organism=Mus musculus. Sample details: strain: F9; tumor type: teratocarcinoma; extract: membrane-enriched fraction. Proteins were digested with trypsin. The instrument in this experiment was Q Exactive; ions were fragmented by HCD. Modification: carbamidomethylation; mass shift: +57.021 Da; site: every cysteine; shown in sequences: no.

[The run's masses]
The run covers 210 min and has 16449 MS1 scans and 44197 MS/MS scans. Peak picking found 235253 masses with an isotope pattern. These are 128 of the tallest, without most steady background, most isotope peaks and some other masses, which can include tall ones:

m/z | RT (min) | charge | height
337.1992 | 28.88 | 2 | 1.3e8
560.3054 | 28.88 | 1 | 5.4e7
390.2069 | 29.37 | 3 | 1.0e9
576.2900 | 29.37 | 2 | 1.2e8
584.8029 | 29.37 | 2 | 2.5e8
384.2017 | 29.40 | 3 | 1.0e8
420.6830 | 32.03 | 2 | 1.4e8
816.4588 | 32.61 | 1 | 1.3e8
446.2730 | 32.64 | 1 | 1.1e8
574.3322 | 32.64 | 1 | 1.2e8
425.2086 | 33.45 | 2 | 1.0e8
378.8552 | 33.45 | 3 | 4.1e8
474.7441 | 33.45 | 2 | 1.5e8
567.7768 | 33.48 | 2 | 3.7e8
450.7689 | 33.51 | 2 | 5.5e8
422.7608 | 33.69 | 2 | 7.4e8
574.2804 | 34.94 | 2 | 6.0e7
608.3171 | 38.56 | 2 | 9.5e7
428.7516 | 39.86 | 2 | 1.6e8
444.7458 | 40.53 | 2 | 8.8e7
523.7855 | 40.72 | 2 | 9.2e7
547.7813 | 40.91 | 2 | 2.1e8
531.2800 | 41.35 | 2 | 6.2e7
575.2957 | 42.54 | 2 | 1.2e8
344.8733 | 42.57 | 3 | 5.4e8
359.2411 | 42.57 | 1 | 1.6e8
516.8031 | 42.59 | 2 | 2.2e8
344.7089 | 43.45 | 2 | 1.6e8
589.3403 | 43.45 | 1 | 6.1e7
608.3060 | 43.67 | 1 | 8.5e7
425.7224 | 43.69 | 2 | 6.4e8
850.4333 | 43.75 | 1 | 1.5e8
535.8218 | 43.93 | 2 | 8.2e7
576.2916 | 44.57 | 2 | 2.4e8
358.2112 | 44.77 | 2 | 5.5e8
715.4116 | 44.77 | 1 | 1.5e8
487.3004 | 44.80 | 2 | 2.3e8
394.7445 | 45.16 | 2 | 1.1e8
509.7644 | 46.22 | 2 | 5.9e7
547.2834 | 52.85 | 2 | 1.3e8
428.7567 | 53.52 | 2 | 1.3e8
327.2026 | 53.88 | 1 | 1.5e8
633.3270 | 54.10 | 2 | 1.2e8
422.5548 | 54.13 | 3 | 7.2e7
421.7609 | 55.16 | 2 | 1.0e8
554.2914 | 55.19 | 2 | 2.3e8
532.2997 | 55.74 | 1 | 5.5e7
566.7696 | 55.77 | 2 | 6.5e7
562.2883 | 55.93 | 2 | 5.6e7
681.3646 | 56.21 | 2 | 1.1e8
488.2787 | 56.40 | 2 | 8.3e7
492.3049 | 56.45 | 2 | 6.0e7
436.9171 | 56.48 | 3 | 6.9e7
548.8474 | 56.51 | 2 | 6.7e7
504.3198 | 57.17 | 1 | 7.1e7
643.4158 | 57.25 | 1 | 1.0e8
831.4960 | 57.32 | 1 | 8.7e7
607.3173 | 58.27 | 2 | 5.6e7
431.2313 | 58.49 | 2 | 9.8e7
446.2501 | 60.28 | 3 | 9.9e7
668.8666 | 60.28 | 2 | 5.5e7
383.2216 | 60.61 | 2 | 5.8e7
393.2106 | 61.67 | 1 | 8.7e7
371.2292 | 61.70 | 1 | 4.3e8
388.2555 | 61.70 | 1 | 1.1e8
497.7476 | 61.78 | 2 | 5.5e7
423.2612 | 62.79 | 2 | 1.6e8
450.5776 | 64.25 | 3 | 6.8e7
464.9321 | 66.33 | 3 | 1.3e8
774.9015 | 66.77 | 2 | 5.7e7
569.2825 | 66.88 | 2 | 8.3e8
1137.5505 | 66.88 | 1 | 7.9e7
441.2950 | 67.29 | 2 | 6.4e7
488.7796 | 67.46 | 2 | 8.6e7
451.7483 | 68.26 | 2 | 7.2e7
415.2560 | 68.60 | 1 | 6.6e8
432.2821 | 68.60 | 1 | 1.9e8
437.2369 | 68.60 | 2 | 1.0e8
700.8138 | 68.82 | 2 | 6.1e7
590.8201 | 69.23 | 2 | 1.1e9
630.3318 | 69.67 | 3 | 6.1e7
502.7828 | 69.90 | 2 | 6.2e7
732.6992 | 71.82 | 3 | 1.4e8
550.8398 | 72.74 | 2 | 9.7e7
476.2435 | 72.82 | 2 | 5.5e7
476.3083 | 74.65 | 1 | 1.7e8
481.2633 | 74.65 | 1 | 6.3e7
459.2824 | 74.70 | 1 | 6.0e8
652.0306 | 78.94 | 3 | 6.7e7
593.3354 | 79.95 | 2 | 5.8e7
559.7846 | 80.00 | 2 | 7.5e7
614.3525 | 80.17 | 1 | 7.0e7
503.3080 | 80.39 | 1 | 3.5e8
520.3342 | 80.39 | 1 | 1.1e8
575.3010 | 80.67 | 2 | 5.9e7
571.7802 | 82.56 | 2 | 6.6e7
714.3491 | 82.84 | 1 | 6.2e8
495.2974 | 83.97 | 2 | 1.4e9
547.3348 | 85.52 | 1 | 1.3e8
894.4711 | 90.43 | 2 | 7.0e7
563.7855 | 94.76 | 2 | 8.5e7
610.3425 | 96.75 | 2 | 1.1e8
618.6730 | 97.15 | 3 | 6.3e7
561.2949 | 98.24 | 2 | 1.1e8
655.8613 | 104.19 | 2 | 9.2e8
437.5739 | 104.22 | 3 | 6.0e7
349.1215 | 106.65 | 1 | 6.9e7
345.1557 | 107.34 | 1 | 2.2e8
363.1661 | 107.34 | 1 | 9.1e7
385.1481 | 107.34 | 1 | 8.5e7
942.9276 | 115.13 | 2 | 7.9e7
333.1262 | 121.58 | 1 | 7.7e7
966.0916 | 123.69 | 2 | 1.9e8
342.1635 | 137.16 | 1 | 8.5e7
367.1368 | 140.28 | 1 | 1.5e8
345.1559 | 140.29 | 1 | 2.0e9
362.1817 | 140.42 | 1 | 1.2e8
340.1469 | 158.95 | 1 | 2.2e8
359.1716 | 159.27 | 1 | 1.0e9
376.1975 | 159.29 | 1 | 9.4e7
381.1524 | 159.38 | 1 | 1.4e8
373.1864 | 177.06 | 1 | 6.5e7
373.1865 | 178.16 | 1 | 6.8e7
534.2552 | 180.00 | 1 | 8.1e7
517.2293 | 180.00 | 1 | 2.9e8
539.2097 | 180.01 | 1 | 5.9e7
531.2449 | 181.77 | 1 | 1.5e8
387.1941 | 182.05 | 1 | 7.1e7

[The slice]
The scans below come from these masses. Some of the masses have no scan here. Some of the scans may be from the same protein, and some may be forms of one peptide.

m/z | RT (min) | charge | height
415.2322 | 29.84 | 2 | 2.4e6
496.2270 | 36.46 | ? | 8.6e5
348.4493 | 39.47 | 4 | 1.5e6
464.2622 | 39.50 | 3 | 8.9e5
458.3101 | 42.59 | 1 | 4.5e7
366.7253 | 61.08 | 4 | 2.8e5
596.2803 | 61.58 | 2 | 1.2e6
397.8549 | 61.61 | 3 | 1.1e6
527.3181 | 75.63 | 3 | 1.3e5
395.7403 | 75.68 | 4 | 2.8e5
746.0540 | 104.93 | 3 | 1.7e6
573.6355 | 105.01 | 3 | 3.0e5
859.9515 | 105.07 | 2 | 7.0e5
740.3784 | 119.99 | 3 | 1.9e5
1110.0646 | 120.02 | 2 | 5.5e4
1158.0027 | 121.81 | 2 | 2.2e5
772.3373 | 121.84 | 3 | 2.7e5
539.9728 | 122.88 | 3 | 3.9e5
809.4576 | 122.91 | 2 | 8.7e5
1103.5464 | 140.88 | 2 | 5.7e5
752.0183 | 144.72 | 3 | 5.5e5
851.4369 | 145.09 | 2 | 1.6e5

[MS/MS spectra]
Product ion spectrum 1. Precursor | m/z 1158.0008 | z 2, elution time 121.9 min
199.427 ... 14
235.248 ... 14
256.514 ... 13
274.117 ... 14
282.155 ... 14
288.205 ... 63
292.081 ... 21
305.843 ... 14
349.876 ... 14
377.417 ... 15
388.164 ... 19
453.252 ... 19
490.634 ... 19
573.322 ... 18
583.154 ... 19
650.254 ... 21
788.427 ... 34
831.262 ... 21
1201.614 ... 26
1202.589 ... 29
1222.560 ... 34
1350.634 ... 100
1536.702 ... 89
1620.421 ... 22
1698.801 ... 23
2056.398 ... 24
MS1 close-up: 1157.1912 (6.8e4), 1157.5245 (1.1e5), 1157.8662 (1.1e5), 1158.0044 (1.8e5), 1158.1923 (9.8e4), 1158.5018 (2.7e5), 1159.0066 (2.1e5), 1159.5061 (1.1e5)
Putative peptide: MCINMEWGAFGDDGTLNDIR
Chance of being right: 90%
Protein: Hexokinase-2 (Hk2, O08528)
Peak annotations:
288.205 → y2
788.427 → y7
1222.560 → y11
1350.634 → y13
1536.702 → y14
292.081 → b2
650.254 → b5
388.164 → int CIN

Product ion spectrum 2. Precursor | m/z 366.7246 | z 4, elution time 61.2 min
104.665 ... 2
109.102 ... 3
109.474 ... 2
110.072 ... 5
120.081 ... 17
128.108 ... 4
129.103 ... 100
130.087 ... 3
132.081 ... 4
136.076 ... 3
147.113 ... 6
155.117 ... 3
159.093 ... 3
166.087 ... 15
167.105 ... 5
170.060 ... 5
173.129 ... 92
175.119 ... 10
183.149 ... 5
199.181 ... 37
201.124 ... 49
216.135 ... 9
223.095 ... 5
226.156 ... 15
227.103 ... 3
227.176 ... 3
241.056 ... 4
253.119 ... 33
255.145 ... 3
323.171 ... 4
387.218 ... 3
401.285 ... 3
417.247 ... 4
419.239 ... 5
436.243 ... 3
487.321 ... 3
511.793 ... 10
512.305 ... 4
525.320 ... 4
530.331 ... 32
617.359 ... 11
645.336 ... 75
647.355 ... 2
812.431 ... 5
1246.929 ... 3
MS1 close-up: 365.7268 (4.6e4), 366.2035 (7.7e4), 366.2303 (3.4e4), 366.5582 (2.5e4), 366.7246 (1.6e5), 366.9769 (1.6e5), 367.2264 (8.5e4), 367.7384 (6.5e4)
Putative peptide: unknown

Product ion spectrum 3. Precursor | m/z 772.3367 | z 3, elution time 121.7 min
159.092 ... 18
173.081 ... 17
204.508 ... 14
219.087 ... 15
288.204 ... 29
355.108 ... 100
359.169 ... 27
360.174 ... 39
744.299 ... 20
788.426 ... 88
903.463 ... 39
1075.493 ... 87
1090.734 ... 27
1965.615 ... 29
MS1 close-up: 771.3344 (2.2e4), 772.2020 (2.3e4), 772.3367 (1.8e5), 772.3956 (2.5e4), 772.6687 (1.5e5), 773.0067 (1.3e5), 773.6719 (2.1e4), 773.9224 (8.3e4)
Putative peptide: MCINMEWGAFGDDGTLNDIR
Chance of being right: 60%
Protein: Hexokinase-2 (Hk2, O08528), if the peptide is right
Peak annotations:
288.204 → y2
788.426 → y7
903.463 → y8
1075.493 → y10
159.092 → imm W

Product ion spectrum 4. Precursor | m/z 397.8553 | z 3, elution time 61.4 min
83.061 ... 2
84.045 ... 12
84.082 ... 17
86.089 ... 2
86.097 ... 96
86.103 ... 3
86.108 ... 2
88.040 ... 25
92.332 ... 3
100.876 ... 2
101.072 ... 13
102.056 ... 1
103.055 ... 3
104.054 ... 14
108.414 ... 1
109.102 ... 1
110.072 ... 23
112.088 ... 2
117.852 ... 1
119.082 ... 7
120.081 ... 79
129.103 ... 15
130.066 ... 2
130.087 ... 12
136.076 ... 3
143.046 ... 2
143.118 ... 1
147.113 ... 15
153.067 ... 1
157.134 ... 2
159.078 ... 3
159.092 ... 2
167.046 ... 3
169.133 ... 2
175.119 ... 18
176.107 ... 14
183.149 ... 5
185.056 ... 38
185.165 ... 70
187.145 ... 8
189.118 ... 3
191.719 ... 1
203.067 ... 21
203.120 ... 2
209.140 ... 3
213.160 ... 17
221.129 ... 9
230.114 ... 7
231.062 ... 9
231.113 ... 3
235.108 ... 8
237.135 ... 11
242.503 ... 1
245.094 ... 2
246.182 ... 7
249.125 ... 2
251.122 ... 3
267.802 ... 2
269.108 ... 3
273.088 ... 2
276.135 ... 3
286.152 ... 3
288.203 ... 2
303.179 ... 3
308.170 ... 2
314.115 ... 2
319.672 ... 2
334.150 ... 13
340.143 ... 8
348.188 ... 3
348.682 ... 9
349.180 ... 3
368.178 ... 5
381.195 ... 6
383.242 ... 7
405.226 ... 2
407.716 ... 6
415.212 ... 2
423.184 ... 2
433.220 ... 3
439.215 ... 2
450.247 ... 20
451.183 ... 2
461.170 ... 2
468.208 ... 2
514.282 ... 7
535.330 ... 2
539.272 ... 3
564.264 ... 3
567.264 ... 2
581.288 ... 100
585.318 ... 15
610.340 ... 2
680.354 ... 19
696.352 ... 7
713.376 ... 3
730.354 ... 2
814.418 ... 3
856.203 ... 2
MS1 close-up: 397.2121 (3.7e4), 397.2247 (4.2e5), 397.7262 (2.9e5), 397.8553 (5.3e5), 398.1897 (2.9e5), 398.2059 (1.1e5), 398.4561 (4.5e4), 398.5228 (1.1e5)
Putative peptide: DDFTQAMHVK
Chance of being right: 99%
Protein: Leucine-rich PPR motif-containing protein, mitochondrial (Lrpprc, Q6PB66)
Peak annotations:
147.113 → y1
246.182 → y2
383.242 → y3
514.282 → y4
585.318 → y5
713.376 → y6
814.418 → y7
407.716 → y7^2+
231.062 → b2
129.103 → y1-18
130.087 → y1-17
696.352 → y6-17
348.682 → y6-17^2+
461.170 → b4-18
88.040 → a1
203.067 → a2
340.143 → int AMH
368.178 → int MHV
439.215 → int AMHV
84.045 → imm Q-17
84.082 → imm K-17
101.072 → imm Q
104.054 → imm M
110.072 → imm H
120.081 → imm F

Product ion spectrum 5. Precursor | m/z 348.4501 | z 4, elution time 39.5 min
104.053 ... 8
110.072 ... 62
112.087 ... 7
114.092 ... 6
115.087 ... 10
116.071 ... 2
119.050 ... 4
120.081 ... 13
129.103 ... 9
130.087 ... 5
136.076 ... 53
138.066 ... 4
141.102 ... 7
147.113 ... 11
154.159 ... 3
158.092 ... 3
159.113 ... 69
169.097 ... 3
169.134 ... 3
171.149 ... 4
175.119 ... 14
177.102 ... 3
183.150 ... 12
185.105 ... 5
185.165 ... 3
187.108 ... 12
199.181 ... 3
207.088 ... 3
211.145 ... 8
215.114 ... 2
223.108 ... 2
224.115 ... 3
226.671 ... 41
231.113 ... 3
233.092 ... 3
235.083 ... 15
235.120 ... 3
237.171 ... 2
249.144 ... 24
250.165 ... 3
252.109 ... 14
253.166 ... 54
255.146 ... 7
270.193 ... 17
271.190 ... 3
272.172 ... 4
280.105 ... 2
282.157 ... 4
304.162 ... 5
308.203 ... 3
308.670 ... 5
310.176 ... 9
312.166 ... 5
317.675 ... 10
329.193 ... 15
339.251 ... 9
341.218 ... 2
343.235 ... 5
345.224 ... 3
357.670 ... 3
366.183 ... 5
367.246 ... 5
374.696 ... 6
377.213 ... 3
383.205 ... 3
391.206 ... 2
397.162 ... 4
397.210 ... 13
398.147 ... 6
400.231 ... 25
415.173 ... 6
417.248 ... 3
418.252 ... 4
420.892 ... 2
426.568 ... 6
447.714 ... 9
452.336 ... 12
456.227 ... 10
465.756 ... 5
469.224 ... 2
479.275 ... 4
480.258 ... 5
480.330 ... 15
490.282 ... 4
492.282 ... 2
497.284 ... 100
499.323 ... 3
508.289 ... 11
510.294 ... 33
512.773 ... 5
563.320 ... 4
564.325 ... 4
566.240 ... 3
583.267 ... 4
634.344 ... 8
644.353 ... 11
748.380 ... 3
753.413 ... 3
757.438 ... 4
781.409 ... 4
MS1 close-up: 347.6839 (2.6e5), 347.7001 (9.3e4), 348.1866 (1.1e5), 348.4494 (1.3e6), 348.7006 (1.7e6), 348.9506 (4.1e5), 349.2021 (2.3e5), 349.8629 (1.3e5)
Putative peptide: LRPLYNHPAGPR
Chance of being right: 99%
Protein: Mitochondrial pyruvate carrier 2 (Mpc2, Q9D023)
Peak annotations:
175.119 → y1
272.172 → y2
329.193 → y3
400.231 → y4
497.284 → y5
249.144 → y5^2+
634.344 → y6
317.675 → y6^2+
748.380 → y7
374.696 → y7^2+
456.227 → y8^2+
512.773 → y9^2+
426.568 → y11^3+
270.193 → b2
367.246 → b3
480.330 → b4
757.438 → b6
158.092 → y1-17
255.146 → y2-17
312.166 → y3-17
383.205 → y4-17
480.258 → y5-17
366.183 → y7-17^2+
447.714 → y8-17^2+
253.166 → b2-17
339.251 → a3
452.336 → a4
141.102 → int PA-28
169.097 → int PA
183.150 → int PL-28
211.145 → int PL
224.115 → int NH-28
235.120 → int HP
252.109 → int NH
415.173 → int YNH
110.072 → imm H
112.087 → imm R-17
136.076 → imm Y

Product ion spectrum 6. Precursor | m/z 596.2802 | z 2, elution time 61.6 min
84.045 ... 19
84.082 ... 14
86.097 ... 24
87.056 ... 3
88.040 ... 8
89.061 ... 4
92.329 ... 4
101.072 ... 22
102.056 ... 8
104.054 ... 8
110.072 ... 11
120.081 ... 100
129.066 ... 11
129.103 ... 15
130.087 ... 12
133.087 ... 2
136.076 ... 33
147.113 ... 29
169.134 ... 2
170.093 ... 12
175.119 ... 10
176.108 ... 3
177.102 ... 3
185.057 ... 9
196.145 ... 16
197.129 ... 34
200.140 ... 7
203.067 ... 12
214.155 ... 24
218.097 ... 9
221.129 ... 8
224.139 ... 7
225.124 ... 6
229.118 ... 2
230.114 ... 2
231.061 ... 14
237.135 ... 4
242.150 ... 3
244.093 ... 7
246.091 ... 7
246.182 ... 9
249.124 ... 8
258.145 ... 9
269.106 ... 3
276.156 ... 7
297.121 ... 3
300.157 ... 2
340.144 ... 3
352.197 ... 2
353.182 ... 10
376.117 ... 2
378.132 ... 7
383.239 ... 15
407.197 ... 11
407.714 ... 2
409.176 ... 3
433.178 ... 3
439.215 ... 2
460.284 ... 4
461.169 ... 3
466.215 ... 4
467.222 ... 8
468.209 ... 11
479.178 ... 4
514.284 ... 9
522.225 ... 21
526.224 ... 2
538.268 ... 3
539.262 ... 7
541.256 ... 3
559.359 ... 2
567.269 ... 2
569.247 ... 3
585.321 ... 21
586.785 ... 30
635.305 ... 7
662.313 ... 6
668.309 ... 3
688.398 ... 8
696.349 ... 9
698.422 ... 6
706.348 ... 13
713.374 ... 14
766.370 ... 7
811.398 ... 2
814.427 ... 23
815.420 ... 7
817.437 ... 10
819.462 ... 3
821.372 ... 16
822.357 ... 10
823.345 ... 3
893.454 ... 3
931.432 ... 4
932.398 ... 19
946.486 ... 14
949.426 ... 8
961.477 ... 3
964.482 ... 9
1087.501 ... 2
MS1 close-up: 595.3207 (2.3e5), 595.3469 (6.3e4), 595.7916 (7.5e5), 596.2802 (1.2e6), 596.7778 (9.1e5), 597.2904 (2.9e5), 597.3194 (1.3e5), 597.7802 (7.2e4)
Same neutral mass as scan 4, at another charge and at about the same time. Recurring here: that scan's y1, y2, y3, y4, y5, y6, y7 and y7^2+.
Putative peptide: DDFTQAMHVK
Chance of being right: 99%
Protein: Leucine-rich PPR motif-containing protein, mitochondrial (Lrpprc, Q6PB66)
Peak annotations:
147.113 → y1
246.182 → y2
383.239 → y3
514.284 → y4
585.321 → y5
713.374 → y6
814.427 → y7
407.714 → y7^2+
961.477 → y8
231.061 → b2
378.132 → b3
479.178 → b4
129.103 → y1-18
130.087 → y1-17
696.349 → y6-17
461.169 → b4-18
88.040 → a1
203.067 → a2
340.144 → int AMH
439.215 → int AMHV
84.045 → imm Q-17
84.082 → imm K-17
101.072 → imm Q
104.054 → imm M
110.072 → imm H
120.081 → imm F
Another precursor seems to contribute: QIQDAIDMEK/2 at m/z 595.79, with b2 242.150, y2 276.156, y3 407.197, y4 522.225, y5 635.305, y6 706.348, y7 821.372, y8 949.426

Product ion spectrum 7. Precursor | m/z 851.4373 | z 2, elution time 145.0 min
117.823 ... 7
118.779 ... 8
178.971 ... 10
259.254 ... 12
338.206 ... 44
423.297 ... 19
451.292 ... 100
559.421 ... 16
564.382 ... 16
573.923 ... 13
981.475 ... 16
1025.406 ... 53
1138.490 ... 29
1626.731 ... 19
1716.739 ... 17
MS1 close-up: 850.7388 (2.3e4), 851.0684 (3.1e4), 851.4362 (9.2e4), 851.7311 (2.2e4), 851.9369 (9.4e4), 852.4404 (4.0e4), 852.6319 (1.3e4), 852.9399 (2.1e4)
Putative peptide: [Gln->pyro-Glu]-QLLLLLCSEENMQK
Chance of being right: 90%
Protein: Leucine-rich PPR motif-containing protein, mitochondrial (Lrpprc, Q6PB66)
Peak annotations:
1025.406 → y8
1138.490 → y9
338.206 → b3
451.292 → b4
564.382 → b5
423.297 → a4

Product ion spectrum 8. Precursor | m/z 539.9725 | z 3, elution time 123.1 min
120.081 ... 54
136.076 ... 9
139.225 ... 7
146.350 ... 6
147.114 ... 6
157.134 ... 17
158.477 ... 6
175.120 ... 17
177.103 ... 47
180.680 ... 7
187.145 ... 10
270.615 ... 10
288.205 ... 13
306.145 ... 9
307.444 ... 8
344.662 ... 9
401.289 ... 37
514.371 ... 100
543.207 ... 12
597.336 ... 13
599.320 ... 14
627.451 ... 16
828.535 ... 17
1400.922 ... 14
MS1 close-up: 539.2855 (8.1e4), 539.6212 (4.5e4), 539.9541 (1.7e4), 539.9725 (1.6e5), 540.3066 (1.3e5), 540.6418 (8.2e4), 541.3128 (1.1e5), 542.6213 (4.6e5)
Putative peptide: GFTLNDAANSLLIIR
Chance of being right: 99%
Protein: Leucine-rich PPR motif-containing protein, mitochondrial (Lrpprc, Q6PB66)
Peak annotations:
175.120 → y1
288.205 → y2
401.289 → y3
514.371 → y4
627.451 → y5
828.535 → y7
306.145 → b3
177.103 → a2
120.081 → imm F

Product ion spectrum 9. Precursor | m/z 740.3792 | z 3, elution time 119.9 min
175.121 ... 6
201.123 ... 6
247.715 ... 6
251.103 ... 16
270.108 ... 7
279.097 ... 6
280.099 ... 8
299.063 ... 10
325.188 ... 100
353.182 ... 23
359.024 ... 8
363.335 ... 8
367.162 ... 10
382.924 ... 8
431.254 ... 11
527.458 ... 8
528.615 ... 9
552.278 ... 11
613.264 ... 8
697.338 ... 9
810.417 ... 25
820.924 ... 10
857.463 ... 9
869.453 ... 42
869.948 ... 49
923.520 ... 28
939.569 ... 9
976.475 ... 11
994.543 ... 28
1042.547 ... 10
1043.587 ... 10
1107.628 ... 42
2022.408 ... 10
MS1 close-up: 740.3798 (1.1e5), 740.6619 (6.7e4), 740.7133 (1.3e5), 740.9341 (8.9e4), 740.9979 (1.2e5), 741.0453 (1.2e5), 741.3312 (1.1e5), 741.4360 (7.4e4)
Putative peptide: [Gln->pyro-Glu]-QAGIEPGPDTYLALLNAHAER
Chance of being right: 90%
Protein: Leucine-rich PPR motif-containing protein, mitochondrial (Lrpprc, Q6PB66)
Peak annotations:
175.121 → y1
697.338 → y6
810.417 → y7
994.543 → y9
1107.628 → y10
820.924 → y15^2+
869.453 → y16^2+
353.182 → b4
325.188 → a4
270.108 → int GPD
367.162 → int PGPD
869.948 → y16^2+ isotope

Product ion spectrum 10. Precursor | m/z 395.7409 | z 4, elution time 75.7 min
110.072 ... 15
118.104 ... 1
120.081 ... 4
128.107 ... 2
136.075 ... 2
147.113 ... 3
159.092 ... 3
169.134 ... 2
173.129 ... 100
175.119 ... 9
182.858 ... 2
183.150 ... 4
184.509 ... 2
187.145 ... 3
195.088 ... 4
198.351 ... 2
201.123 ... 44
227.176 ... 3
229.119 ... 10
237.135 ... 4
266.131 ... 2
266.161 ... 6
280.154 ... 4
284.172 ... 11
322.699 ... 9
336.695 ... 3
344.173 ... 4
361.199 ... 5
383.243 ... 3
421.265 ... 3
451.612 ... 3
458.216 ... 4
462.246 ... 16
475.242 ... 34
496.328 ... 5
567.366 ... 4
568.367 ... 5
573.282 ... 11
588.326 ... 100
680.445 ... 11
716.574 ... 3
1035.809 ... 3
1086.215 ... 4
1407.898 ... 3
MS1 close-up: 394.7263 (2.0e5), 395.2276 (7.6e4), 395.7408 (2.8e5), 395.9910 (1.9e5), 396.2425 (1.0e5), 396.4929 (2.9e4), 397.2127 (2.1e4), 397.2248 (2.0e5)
Putative peptide: VEPVGHAPLLALVHK
Chance of being right: 99%
Protein: E3 ubiquitin-protein ligase TRIP12 (Trip12, G5E870)
Peak annotations:
147.113 → y1
284.172 → y2
383.243 → y3
496.328 → y4
567.366 → y5
680.445 → y6
229.119 → b2
266.161 → y2-18
201.123 → a2
462.246 → int PVGHA
110.072 → imm H

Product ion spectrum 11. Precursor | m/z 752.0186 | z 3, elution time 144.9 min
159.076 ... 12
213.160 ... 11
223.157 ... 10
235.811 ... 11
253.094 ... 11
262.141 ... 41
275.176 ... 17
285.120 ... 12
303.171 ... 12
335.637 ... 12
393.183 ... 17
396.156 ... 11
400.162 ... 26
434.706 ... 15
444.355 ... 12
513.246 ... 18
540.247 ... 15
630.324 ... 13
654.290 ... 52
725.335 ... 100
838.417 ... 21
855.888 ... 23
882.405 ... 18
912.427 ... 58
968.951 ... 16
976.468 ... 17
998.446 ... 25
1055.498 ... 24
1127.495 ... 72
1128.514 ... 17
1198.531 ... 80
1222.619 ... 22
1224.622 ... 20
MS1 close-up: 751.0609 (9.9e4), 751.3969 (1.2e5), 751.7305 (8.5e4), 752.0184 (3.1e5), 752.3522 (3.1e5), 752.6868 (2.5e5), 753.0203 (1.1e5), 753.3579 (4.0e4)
Putative peptide: GSGTQLFDHIAECLANFMDK
Chance of being right: 99%
Protein: Hexokinase-2 (Hk2, O08528)
Peak annotations:
262.141 → y2
393.183 → y3
540.247 → y4
654.290 → y5
725.335 → y6
838.417 → y7
998.446 → y8
1127.495 → y9
1198.531 → y10
855.888 → y14^2+
912.427 → y15^2+
976.468 → y16^2+
1055.498 → y18^2+
285.120 → b4-18
159.076 → int GT
253.094 → int DH
400.162 → int FDH
513.246 → int LFDH

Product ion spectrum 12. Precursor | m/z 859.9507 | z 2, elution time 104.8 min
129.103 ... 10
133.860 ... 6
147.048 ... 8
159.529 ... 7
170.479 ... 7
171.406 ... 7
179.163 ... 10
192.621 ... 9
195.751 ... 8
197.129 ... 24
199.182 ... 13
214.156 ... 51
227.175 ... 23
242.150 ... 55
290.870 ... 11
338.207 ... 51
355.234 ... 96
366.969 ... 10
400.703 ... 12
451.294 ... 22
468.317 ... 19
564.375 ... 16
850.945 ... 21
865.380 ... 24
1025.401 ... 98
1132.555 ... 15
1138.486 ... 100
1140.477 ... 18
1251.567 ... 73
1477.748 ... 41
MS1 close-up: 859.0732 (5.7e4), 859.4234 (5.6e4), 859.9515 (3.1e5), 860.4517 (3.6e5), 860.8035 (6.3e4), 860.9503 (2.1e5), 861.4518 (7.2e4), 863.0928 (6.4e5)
Compared with scan 7, the neutral mass is about 17.03 Da heavier. Shared peaks include scan 7's y8 and y9. Shifted by that mass: that scan's b3 to 355.234, b4 to 468.317.
Putative peptide: QLLLLLCSEENMQK
Chance of being right: 90%
Protein: Leucine-rich PPR motif-containing protein, mitochondrial (Lrpprc, Q6PB66)
Peak annotations:
865.380 → y7
1025.401 → y8
1138.486 → y9
1251.567 → y10
1477.748 → y12
242.150 → b2
355.234 → b3
468.317 → b4
129.103 → y1-18
338.207 → b3-17
451.294 → b4-17
564.375 → b5-17
214.156 → a2
850.945 → parent-18^2+
199.182 → int LL-28
227.175 → int LL

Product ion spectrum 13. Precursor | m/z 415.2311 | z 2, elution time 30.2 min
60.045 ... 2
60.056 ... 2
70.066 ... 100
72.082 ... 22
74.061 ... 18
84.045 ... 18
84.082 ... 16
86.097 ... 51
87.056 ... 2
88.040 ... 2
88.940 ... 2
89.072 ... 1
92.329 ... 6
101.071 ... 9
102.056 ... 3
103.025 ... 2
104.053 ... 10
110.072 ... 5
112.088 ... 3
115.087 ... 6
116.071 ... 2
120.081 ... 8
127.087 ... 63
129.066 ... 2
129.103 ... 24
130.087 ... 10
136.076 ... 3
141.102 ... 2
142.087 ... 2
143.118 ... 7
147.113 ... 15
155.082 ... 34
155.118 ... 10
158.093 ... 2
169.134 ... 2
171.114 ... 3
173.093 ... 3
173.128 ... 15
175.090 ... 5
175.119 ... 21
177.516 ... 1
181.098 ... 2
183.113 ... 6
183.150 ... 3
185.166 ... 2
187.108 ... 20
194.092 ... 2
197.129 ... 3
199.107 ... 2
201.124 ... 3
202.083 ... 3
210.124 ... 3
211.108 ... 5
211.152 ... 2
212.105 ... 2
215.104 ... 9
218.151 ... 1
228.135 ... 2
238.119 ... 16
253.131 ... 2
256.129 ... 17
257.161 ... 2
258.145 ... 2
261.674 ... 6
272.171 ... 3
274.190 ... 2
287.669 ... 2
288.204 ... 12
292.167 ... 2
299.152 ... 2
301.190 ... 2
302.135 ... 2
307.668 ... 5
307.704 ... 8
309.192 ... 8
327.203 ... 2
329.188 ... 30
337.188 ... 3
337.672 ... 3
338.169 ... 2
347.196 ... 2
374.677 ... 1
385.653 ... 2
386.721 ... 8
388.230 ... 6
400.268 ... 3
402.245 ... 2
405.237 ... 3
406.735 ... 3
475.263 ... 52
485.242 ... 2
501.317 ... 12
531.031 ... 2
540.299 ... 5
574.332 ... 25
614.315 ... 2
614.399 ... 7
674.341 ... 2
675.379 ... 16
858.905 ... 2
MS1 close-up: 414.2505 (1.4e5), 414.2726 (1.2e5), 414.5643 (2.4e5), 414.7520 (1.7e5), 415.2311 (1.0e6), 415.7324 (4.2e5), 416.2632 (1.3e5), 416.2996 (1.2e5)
Putative peptide: GPTVSNVR
Chance of being right: 99%
Protein: Ribosome production factor 2 homolog (Rpf2, Q9JJ80)
Peak annotations:
175.119 → y1
274.190 → y2
388.230 → y3
475.263 → y4
574.332 → y5
287.669 → y5^2+
675.379 → y6
386.721 → y7^2+
155.082 → b2
256.129 → b3
158.093 → y1-17
257.161 → y2-17
329.188 → y6-18^2+
238.119 → b3-18
337.188 → b4-18
127.087 → a2
228.135 → a3
171.114 → int PT-28
173.128 → int TV-28
181.098 → int PT-18
183.113 → int TV-18
187.108 → int VS
199.107 → int PT
201.124 → int TV
202.083 → int SN
60.045 → imm S
70.066 → imm P
72.082 → imm V
74.061 → imm T
87.056 → imm N
112.088 → imm R-17

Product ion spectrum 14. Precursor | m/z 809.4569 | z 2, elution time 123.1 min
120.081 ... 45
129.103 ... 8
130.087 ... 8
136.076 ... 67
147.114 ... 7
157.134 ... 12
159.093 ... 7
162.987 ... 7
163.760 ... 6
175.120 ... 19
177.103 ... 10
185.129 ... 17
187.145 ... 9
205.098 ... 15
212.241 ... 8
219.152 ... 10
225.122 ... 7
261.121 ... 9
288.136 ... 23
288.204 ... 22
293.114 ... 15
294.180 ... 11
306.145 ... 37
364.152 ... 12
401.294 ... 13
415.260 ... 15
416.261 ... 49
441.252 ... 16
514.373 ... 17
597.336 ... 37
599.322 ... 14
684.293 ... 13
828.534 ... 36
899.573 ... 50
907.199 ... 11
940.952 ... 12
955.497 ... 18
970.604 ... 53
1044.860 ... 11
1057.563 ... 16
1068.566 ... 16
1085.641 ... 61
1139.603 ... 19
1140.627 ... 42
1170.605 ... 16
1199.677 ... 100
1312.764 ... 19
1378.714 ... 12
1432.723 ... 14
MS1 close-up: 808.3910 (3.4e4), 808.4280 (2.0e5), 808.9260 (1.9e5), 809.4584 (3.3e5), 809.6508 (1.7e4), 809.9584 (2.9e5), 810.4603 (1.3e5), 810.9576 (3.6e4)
The same neutral mass as scan 8, at another charge and at about the same time. Recurring here: that scan's b3, y1, y2, y3, y4 and y7.
Putative peptide: GFTLNDAANSLLIIR
Chance of being right: 99%
Protein: Leucine-rich PPR motif-containing protein, mitochondrial (Lrpprc, Q6PB66)
Peak annotations:
175.120 → y1
288.204 → y2
401.294 → y3
514.373 → y4
828.534 → y7
899.573 → y8
970.604 → y9
1085.641 → y10
1199.677 → y11
1312.764 → y12
205.098 → b2
306.145 → b3
288.136 → b3-18
177.103 → a2
120.081 → imm F

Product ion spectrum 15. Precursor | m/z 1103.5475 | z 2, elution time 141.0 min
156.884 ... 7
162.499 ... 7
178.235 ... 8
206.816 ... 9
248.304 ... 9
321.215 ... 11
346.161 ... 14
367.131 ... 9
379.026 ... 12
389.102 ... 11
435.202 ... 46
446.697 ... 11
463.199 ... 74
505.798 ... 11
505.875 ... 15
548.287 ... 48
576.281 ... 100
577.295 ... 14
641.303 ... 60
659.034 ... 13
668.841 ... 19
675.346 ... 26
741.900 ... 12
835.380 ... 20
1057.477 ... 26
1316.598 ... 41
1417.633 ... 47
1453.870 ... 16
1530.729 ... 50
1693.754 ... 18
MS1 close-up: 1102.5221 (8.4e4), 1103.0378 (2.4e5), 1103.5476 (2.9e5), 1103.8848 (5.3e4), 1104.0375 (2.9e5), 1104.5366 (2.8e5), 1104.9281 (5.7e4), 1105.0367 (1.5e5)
Putative peptide: [Acetyl]-MERPPFCQSELLKLACGK
Chance of being right: 60%
Protein: Predicted gene 11100 (Gm11100, A0A5F8MPS3), if the peptide is right
Peak annotations:
435.202 → y4
548.287 → y5
1417.633 → b11
1530.729 → b12

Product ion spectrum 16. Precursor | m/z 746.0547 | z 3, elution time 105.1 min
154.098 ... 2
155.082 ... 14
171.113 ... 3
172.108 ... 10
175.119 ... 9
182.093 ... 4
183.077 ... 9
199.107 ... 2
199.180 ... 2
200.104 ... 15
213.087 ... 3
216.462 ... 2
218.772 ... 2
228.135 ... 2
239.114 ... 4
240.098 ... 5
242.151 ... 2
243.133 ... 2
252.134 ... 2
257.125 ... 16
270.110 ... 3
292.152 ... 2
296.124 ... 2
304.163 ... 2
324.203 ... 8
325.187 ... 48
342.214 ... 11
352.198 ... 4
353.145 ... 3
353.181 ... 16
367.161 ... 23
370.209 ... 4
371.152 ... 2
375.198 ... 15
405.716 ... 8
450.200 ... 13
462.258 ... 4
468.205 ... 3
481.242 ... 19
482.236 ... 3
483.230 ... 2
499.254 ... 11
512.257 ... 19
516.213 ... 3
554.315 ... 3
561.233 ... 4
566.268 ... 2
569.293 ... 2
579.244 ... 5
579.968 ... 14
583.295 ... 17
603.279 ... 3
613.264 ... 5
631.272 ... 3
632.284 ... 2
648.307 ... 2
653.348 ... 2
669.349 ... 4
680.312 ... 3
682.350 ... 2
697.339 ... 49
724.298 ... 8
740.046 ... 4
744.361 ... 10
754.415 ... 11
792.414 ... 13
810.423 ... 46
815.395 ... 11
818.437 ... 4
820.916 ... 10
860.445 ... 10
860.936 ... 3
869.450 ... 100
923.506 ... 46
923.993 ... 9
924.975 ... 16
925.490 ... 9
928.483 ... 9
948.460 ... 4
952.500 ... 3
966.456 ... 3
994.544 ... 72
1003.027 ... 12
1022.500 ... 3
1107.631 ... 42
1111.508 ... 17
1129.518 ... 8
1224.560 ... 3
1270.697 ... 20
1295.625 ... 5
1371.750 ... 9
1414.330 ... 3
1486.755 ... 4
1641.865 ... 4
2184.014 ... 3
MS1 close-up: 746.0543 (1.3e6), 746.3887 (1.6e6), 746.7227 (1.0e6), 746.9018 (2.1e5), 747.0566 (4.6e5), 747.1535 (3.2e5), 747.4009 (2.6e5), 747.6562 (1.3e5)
Compared with scan 9, this peptide measures about 17.03 Da heavier. The peaks in common include scan 9's y1, y6, y7, y9, y10 and y16^2+. Shifted by that mass: scan 9's b4 to 370.209.
Putative peptide: QAGIEPGPDTYLALLNAHAER
Chance of being right: 99%
Protein: Leucine-rich PPR motif-containing protein, mitochondrial (Lrpprc, Q6PB66)
Peak annotations:
175.119 → y1
304.163 → y2
375.198 → y3
512.257 → y4
583.295 → y5
292.152 → y5^2+
697.339 → y6
810.423 → y7
405.716 → y7^2+
923.506 → y8
462.258 → y8^2+
994.544 → y9
1107.631 → y10
554.315 → y10^2+
1270.697 → y11
1371.750 → y12
1486.755 → y13
792.414 → y14^2+
869.450 → y16^2+
200.104 → b2
257.125 → b3
370.209 → b4
499.254 → b5
966.456 → b10
1129.518 → b11
566.268 → y5-17
680.312 → y6-17
860.445 → y16-18^2+
860.936 → y16-17^2+
924.975 → y17-18^2+
182.093 → b2-18
183.077 → b2-17
239.114 → b3-18
240.098 → b3-17
352.198 → b4-18
353.181 → b4-17
481.242 → b5-18
1111.508 → b11-18
1295.625 → b13-18
172.108 → a2
342.214 → a4
740.046 → parent-18^3+
155.082 → int PG
171.113 → int GI
213.087 → int PD
228.135 → int LN
242.151 → int AGI
243.133 → int IE
252.134 → int PGP
270.110 → int GPD
367.161 → int PGPD
631.272 → int PGPDTY

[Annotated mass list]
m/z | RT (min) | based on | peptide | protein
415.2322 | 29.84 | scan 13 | GPTVSNVR | Rpf2
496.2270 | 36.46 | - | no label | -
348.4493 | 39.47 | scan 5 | LRPLYNHPAGPR | Mpc2
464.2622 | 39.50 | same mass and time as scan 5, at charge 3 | LRPLYNHPAGPR | Mpc2
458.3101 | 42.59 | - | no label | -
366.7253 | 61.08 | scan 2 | no label | -
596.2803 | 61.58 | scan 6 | DDFTQAMHVK | Lrpprc
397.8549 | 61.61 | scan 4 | DDFTQAMHVK | Lrpprc
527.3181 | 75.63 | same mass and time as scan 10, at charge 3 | VEPVGHAPLLALVHK | Trip12
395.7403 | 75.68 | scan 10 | VEPVGHAPLLALVHK | Trip12
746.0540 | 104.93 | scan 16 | QAGIEPGPDTYLALLNAHAER | Lrpprc
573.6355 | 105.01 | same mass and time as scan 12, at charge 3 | QLLLLLCSEENMQK | Lrpprc
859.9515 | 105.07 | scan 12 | QLLLLLCSEENMQK | Lrpprc
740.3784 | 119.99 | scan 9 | [Gln->pyro-Glu]-QAGIEPGPDTYLALLNAHAER | Lrpprc
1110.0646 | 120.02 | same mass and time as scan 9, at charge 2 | [Gln->pyro-Glu]-QAGIEPGPDTYLALLNAHAER | Lrpprc
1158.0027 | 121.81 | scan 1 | MCINMEWGAFGDDGTLNDIR | Hk2
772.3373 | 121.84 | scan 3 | MCINMEWGAFGDDGTLNDIR (uncertain) | Hk2, if the peptide is right
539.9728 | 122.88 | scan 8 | GFTLNDAANSLLIIR | Lrpprc
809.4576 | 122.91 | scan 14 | GFTLNDAANSLLIIR | Lrpprc
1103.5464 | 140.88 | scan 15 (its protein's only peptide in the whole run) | [Acetyl]-MERPPFCQSELLKLACGK (uncertain) | Predicted gene 11100 (A0A5F8MPS3), if the peptide is right (rests on one peptide)
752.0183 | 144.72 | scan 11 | GSGTQLFDHIAECLANFMDK | Hk2
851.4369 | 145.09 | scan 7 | [Gln->pyro-Glu]-QLLLLLCSEENMQK | Lrpprc

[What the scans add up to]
- Scans 1 and 11: 2 peptides of Hexokinase-2 (Hk2, O08528). These scans cover residues 121-140 and 255-274 of its 917 residues. Scan 3 may belong here too.
- Scans 4, 6, 7, 8, 9, 12, 14 and 16: 4 peptides of Leucine-rich PPR motif-containing protein, mitochondrial (Lrpprc, Q6PB66). These scans cover residues 259-279, 683-696, 1080-1089 and 1098-1112 of its 1392 residues.